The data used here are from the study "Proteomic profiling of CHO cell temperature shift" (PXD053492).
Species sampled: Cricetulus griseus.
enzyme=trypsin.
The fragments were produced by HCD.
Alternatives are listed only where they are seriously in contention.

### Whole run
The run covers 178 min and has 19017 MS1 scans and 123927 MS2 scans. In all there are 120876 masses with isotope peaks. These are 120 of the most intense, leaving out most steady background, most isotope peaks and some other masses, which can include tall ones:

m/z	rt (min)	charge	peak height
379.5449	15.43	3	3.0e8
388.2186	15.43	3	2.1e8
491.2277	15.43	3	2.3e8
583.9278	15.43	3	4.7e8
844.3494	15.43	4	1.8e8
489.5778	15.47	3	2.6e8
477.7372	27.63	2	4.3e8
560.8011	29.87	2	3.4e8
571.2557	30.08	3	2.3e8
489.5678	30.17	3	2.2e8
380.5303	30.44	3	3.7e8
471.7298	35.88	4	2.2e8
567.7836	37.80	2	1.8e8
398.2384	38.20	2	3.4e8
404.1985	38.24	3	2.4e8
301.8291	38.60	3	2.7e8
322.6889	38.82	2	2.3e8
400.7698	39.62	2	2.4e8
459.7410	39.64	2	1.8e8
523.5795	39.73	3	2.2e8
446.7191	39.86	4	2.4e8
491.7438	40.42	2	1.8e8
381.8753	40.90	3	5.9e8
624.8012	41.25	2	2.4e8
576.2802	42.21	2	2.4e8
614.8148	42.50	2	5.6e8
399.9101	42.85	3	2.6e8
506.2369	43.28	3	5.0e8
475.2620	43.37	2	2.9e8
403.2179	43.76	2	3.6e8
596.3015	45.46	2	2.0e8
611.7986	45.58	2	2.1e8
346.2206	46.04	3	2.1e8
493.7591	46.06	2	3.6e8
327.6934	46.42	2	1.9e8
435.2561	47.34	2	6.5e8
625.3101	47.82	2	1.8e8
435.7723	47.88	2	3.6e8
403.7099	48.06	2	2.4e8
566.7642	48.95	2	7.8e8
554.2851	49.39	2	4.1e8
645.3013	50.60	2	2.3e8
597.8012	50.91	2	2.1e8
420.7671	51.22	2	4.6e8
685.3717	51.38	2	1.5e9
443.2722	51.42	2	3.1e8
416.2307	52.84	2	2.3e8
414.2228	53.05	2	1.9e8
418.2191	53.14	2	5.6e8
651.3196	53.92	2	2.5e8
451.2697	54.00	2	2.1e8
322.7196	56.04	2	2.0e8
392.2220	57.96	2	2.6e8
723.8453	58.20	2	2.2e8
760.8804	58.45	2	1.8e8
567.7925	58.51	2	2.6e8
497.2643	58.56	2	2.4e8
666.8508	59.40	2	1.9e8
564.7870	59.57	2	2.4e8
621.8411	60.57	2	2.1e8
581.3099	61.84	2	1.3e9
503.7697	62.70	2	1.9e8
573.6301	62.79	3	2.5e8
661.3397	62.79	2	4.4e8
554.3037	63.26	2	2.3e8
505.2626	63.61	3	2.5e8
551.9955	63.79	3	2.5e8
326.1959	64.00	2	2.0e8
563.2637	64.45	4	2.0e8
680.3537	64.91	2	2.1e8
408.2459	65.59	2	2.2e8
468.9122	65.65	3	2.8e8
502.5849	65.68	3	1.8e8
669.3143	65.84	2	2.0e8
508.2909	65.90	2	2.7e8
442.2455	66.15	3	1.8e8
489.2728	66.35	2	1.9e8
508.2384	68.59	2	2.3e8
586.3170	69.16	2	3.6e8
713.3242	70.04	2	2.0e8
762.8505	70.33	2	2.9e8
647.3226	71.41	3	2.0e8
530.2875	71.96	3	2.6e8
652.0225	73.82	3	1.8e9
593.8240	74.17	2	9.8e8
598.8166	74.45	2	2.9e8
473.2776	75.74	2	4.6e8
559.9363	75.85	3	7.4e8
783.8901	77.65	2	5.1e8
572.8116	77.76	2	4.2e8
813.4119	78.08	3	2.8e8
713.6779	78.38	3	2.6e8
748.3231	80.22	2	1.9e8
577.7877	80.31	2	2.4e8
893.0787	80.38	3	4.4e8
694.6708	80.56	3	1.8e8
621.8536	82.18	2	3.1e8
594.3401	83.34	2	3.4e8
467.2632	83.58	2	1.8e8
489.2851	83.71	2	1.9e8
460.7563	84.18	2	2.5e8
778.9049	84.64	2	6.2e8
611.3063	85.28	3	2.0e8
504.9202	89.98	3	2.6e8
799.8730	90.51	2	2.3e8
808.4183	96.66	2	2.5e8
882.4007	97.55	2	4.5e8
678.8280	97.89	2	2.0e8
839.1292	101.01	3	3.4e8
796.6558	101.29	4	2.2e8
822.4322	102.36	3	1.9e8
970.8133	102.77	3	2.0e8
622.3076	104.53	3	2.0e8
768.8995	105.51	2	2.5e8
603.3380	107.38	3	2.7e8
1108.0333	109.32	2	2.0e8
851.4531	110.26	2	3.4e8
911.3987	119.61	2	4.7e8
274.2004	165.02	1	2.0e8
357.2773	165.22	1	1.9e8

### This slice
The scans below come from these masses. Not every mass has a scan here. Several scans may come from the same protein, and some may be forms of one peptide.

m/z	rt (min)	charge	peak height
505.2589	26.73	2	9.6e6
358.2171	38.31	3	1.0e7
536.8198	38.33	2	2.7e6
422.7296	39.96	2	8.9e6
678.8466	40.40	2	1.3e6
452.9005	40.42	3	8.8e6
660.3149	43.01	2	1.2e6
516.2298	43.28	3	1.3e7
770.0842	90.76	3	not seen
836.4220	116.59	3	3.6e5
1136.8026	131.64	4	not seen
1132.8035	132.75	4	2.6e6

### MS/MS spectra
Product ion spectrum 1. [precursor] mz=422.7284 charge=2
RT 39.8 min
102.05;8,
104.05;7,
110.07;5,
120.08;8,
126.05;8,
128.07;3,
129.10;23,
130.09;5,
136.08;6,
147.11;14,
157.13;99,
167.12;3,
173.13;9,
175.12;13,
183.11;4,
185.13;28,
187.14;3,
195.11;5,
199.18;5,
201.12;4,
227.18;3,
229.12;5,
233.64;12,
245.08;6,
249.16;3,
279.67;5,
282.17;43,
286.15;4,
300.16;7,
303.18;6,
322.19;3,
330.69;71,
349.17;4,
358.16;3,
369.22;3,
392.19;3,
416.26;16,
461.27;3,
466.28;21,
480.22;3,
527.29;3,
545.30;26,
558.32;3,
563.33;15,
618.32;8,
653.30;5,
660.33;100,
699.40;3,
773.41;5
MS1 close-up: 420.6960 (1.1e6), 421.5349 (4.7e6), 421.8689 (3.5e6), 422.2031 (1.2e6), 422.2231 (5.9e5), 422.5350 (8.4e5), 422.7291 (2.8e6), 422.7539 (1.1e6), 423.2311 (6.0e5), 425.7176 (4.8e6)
Ion assignments:
y(1)	175.12
y(2)	303.18
y(3)	416.26
y(4)	545.30
y(5)	660.33
y(6)	773.41
b(2)	185.13
b(3)	300.16
y(2)-NH3	286.15
y(4)-H2O	527.29
b(2)-H2O	167.12
a(2)	157.13
LD-CO internal	201.12
LD internal	229.12
DE internal	245.08
LDE internal	358.16
immonium E	102.05
Best candidate: ALDELQR
Confidence: firm

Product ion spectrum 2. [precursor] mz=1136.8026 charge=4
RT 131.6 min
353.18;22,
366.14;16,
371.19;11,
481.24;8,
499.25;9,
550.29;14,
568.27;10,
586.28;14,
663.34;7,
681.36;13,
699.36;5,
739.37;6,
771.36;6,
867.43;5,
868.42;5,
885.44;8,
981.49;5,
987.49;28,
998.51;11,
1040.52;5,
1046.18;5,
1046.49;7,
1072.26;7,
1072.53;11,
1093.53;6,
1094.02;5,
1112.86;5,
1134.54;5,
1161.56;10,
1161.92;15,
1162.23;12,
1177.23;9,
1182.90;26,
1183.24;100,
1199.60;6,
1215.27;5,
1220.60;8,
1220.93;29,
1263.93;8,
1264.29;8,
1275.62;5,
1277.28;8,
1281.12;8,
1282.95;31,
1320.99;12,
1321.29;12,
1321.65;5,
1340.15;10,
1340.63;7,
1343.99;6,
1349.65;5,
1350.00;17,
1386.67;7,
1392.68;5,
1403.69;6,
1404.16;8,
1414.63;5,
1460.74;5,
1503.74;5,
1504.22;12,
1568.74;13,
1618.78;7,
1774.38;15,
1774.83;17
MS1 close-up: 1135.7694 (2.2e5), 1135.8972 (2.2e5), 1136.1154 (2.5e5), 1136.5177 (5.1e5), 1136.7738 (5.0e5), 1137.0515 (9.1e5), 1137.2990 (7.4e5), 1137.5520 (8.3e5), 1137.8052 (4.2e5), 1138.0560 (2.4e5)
Ion assignments:
y(8)	987.49
y(9)	1134.54
y(13)^2	771.36
y(20)^2	1161.56
y(24)^2	1403.69
y(26)^2	1503.74
y(31)^3	1182.90
y(32)^3	1220.60
b(3)	371.19
b(4)	499.25
b(5)	586.28
b(6)	699.36
b(8)	885.44
b(9)	998.51
y(12)-H2O	1386.67
b(3)-H2O	353.18
b(4)-H2O	481.24
b(5)-H2O	568.27
b(6)-H2O	681.36
b(7)-NH3	739.37
b(8)-H2O	867.43
b(8)-NH3	868.42
b(9)-NH3	981.49
b(13)-NH3	1392.68
y(31)^3 isotope	1183.24
y(32)^3 isotope	1220.93
Best candidate: ELQQSLGELPNTVESLQEQVHSLLSQDHAQAM[Oxidation]PPQDFLDR
Confidence: good

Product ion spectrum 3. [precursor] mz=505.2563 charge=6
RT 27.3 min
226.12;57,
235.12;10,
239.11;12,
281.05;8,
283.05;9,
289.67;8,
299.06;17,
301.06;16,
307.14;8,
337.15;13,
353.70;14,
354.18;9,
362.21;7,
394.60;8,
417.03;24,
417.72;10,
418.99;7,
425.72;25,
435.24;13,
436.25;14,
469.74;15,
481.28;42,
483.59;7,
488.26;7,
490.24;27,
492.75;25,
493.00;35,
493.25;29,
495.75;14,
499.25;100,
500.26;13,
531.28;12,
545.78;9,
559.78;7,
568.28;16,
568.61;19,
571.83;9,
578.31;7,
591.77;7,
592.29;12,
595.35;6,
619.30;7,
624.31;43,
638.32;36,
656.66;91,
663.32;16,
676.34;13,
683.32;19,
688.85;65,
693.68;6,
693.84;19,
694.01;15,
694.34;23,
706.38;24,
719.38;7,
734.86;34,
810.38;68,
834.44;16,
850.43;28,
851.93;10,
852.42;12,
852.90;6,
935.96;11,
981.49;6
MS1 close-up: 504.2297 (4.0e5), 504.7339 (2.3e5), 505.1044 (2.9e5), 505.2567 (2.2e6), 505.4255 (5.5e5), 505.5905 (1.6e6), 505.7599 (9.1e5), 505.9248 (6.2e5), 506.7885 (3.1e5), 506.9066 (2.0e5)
Ion assignments:
y(7)	850.43
y(7)^2	425.72
y(12)^2	734.86
y(12)^3	490.24
y(14)^3	568.28
y(16)^2	935.96
y(16)^3	624.31
y(17)^3	656.66
b(5)	481.28
b(6)^2	289.67
b(7)	706.38
b(7)^2	353.70
b(8)	834.44
b(8)^2	417.72
PQQ internal	354.18
PPAPH internal	500.26
PQQPQP internal	676.34
y(14)^3 isotope	568.61
Best candidate: KPPSAPQQPQPPAPHPQQQHPQNQAHR
Confidence: good

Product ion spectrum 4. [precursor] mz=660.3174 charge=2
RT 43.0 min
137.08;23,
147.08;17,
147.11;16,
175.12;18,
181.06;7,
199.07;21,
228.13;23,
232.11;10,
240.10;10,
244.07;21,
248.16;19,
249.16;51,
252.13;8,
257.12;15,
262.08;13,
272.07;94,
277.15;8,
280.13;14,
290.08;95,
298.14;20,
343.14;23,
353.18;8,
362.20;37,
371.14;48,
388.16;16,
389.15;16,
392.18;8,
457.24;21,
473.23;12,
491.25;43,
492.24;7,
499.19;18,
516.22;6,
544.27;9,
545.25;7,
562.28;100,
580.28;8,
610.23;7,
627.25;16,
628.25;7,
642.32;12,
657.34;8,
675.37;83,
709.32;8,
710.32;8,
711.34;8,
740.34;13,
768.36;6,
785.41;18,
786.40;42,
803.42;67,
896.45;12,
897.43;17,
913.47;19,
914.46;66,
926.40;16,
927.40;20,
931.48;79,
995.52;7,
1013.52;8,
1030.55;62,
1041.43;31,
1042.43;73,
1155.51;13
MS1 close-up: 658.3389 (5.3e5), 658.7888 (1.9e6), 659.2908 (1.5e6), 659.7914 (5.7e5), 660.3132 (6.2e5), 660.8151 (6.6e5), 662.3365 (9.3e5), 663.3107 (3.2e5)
Ion assignments:
y(1)	147.11
y(2)	248.16
y(3)	362.20
y(4)	491.25
y(5)	562.28
y(6)	675.37
y(7)	803.42
y(8)	931.48
y(9)	1030.55
b(2)	290.08
b(3)	389.15
y(4)-H2O	473.23
y(5)-H2O	544.27
y(5)-NH3	545.25
y(7)-H2O	785.41
y(7)-NH3	786.40
y(8)-H2O	913.47
y(8)-NH3	914.46
y(8)-H2O^2	457.24
y(9)-NH3	1013.52
b(2)-H2O	272.07
b(3)-H2O	371.14
b(4)-H2O	499.19
b(5)-H2O	627.25
b(6)-H2O	740.34
b(10)-H2O	1155.51
a(2)	262.08
VQ internal	228.13
QQ internal	257.12
C[Carbamidomethyl]VQ internal	388.16
C[Carbamidomethyl]VQQ internal	516.22
Best candidate: EC[Carbamidomethyl]VQQLAENTK
Confidence: firm

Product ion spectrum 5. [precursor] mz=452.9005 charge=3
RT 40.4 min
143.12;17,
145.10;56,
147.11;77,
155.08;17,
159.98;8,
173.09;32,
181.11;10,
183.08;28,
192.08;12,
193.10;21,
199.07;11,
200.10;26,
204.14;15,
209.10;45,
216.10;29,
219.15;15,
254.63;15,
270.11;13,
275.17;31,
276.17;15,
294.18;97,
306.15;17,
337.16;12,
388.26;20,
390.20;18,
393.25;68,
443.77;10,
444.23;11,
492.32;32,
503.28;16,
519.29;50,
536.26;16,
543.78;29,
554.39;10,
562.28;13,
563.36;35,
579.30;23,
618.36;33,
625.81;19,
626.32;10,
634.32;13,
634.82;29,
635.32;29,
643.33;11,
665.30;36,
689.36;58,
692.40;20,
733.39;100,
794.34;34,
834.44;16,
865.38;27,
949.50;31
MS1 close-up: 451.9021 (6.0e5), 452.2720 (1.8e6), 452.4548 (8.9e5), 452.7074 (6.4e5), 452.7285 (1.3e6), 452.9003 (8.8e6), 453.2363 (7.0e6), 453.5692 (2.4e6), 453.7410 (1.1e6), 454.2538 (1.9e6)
Ion assignments:
y(1)	147.11
y(2)	294.18
y(3)	393.25
y(4)	492.32
y(5)	563.36
y(6)	692.40
y(9)	949.50
y(10)^2	543.78
y(11)^2	579.30
y(12)^2	643.33
b(2)	200.10
b(6)	536.26
b(7)	665.30
b(8)	794.34
b(9)	865.38
y(2)-H2O	276.17
y(12)-H2O^2	634.32
y(12)-NH3^2	634.82
b(2)-NH3	183.08
AH-CO internal	181.11
AH internal	209.10
QAH internal	337.16
y(12)-NH3^2 isotope	635.32
Best candidate: AQAHGAEEAVVFK
Confidence: firm
Likely co-fragmented peptide: ATDVMIAGK/2 at m/z 453.24, with b(2) 173.09, y(2) 204.14, y(3) 275.17, y(4) 388.26, y(6) 618.36, y(7) 733.39, y(8) 834.44

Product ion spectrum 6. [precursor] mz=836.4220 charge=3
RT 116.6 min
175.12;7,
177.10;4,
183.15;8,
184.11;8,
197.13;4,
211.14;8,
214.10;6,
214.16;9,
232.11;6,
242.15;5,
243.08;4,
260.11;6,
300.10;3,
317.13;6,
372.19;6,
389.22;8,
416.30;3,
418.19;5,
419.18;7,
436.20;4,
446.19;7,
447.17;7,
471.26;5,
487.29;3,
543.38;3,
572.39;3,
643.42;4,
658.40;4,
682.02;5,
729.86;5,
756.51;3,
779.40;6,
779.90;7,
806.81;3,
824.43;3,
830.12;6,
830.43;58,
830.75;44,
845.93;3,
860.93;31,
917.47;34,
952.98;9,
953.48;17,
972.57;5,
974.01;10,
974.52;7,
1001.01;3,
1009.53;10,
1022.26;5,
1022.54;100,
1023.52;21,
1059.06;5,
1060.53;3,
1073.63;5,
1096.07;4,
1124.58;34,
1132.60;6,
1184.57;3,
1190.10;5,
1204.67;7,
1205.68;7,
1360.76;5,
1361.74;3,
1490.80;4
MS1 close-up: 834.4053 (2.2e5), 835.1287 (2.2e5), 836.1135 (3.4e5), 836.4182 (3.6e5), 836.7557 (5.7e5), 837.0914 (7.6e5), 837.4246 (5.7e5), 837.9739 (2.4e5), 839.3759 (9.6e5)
Ion assignments:
y(1)	175.12
y(4)	543.38
y(5)	658.40
y(12)^2	729.86
y(13)^2	779.40
y(14)^2	860.93
y(15)^2	917.47
y(16)^2	974.01
y(17)^2	1022.54
y(18)^2	1096.07
y(19)^2	1124.58
y(20)^2	1190.10
b(2)	260.11
b(3)	317.13
b(2)-NH3	243.08
b(3)-NH3	300.10
b(4)-H2O	446.19
b(4)-NH3	447.17
a(2)	232.11
precursor-H2O^3	830.43
precursor-NH3^3	830.75
PL-CO internal	183.15
PL internal	211.14
PLIY internal	487.29
y(13)^2 isotope	779.90
Best candidate: QMGFPLIYVEAEQVEDDRVLR
Confidence: firm

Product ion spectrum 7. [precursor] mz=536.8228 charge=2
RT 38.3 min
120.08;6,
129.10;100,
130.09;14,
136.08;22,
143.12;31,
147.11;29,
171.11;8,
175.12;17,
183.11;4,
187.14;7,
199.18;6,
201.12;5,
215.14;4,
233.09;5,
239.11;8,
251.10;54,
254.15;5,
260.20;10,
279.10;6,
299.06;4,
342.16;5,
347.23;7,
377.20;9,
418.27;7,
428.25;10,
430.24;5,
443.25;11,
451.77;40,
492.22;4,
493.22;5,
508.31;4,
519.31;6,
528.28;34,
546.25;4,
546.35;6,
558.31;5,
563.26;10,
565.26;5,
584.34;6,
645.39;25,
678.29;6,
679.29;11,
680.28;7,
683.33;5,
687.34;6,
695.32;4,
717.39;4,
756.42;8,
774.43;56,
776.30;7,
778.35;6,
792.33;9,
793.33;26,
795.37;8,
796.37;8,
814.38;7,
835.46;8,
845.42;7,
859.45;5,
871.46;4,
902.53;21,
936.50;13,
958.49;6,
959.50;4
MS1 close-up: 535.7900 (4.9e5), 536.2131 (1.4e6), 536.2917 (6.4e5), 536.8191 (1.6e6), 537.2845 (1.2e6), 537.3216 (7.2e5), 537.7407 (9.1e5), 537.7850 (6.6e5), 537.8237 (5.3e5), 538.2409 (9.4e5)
Ion assignments:
y(1)	147.11
y(2)	260.20
y(3)	347.23
y(4)	418.27
y(6)	645.39
y(7)	774.43
y(8)	902.53
y(8)^2	451.77
y(9)^2	508.31
b(2)	171.11
b(4)	428.25
y(1)-H2O	129.10
y(1)-NH3	130.09
y(7)-H2O	756.42
y(8)-NH3^2	443.25
a(2)	143.12
Best candidate: GLKEVQASLK
Confidence: firm
Likely co-fragmented peptide: DYNDADMAR/2 at m/z 535.71, with y(1) 175.12, b(2) 279.10, y(3) 377.20, y(4) 492.22, y(5) 563.26, y(6) 678.29, y(7) 792.33

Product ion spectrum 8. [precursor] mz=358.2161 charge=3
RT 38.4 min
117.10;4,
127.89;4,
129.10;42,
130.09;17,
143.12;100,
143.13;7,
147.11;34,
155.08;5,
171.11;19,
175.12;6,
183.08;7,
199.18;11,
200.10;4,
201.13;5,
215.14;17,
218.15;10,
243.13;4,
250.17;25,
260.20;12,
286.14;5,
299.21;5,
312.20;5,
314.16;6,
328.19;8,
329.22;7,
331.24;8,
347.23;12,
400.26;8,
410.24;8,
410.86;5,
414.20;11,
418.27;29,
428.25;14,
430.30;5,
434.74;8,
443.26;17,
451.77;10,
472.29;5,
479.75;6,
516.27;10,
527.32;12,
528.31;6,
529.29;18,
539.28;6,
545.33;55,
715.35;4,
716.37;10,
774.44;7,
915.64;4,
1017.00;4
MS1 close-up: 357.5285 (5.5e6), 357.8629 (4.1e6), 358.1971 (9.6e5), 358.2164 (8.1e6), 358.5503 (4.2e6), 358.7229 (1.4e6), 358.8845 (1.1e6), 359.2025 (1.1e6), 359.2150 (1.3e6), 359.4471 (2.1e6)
The same neutral mass as scan 7, at another charge and at about the same time. Recurring here: that scan's b(2), b(4), y(1), y(2), y(3), y(4), y(7) and y(8)^2.
Ion assignments:
y(1)	147.11
y(2)	260.20
y(3)	347.23
y(4)	418.27
y(7)	774.44
y(8)^2	451.77
b(2)	171.11
b(3)	299.21
b(4)	428.25
b(5)	527.32
b(6)^2	328.19
y(1)-H2O	129.10
y(1)-NH3	130.09
y(3)-H2O	329.22
y(4)-H2O	400.26
y(4)-NH3^2	201.13
y(5)-H2O	528.31
y(5)-NH3	529.29
y(8)-NH3^2	443.26
b(4)-H2O	410.24
a(2)	143.12
QA internal	200.10
Best candidate: GLKEVQASLK
Confidence: firm

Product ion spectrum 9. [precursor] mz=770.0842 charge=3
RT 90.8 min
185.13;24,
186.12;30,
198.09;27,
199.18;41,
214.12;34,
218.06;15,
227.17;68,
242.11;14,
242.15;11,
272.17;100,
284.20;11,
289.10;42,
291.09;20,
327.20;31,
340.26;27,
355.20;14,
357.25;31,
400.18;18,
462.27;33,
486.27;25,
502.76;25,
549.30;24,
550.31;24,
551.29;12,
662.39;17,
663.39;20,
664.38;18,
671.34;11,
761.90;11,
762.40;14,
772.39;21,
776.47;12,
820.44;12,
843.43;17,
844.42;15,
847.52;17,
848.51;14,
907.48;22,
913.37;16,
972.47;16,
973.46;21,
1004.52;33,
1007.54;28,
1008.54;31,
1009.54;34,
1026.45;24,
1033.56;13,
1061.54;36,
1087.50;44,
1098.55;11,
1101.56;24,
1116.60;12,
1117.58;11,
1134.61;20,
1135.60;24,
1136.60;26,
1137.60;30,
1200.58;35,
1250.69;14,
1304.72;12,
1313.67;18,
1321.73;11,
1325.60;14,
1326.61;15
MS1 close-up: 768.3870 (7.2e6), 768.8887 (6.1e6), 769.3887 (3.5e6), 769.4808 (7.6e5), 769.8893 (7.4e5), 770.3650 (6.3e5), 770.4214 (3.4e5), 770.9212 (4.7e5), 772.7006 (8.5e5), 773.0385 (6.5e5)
Ion assignments:
y(8)	820.44
y(9)	907.48
y(10)	1004.52
y(10)^2	502.76
y(11)	1061.54
b(2)	185.13
b(3)	284.20
b(9)	1033.56
b(10)	1134.61
b(12)	1304.72
b(10)-H2O	1116.60
b(10)-NH3	1117.58
Best candidate: LAVLQEHLETLGPSSDLASTVK
Confidence: good

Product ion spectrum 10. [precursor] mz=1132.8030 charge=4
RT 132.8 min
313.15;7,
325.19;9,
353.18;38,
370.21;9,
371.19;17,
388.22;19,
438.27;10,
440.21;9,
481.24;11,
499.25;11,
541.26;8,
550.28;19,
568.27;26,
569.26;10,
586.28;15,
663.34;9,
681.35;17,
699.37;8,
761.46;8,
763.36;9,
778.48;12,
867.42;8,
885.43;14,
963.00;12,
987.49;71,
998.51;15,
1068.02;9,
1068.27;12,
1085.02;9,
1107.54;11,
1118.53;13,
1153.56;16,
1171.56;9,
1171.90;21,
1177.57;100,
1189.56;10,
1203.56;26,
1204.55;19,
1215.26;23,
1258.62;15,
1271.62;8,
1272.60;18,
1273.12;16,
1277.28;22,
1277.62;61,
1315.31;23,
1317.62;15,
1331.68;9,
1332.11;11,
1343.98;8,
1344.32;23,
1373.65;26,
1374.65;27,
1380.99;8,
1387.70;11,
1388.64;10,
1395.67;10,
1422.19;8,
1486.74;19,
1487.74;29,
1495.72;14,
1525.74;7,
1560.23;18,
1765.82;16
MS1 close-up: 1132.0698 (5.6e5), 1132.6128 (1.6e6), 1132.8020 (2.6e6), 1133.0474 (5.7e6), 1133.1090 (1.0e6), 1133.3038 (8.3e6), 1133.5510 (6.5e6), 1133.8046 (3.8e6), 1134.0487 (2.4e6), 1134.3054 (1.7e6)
Compared with scan 2, this peptide measures about 16.00 Da lighter. Recurring here: scan 2's b(3), b(4), b(5), b(6), b(8), b(9) and y(8). Shifted by that mass, divided by the ion's charge: that scan's y(9) to 1118.53, y(13)^2 to 763.36, y(20)^2 to 1153.56, y(24)^2 to 1395.67, y(26)^2 to 1495.72.
Ion assignments:
y(8)	987.49
y(9)	1118.53
y(10)	1189.56
y(11)	1317.62
y(13)^2	763.36
y(19)^2	1085.02
y(20)^2	1153.56
y(24)^2	1395.67
y(26)^2	1495.72
y(27)^2	1560.23
y(31)^3	1177.57
y(32)^3	1215.26
y(34)^3	1277.28
y(36)^3	1343.98
b(3)	371.19
b(4)	499.25
b(5)	586.28
b(6)	699.37
b(8)	885.43
b(9)	998.51
y(10)-H2O	1171.56
b(3)-H2O	353.18
b(4)-H2O	481.24
b(5)-H2O	568.27
b(6)-H2O	681.35
b(8)-H2O	867.42
PNT internal	313.15
LPN internal	325.19
LQQ internal	370.21
PNTVE internal	541.26
y(34)^3 isotope	1277.62
y(36)^3 isotope	1344.32
Best candidate: ELQQSLGELPNTVESLQEQVHSLLSQDHAQAMPPQDFLDR
Confidence: good

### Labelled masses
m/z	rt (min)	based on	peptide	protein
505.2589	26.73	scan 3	KPPSAPQQPQPPAPHPQQQHPQNQAHR	Ckap4
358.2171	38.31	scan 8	GLKEVQASLK	Ckap4
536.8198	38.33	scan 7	GLKEVQASLK	Ckap4
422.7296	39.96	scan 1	ALDELQR	Ckap4
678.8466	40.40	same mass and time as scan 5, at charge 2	AQAHGAEEAVVFK	Ckap4
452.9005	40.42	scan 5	AQAHGAEEAVVFK	Ckap4
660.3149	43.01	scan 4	EC[Carbamidomethyl]VQQLAENTK	SPTLC2
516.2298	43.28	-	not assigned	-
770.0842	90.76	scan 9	LAVLQEHLETLGPSSDLASTVK	a variant or close relative of Ckap4
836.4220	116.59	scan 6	QMGFPLIYVEAEQVEDDRVLR	Importin subunit beta-1 (G3H5V0)
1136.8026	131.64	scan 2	ELQQSLGELPNTVESLQEQVHSLLSQDHAQAM[Oxidation]PPQDFLDR	Ckap4
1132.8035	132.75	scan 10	ELQQSLGELPNTVESLQEQVHSLLSQDHAQAMPPQDFLDR	Ckap4

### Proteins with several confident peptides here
- Scans 1, 2, 3, 5, 7, 8, 9 and 10: 6 peptides of Cytoskeleton-associated protein 4 isoform X2 (Ckap4, A0A9J7F639) or of its close relatives.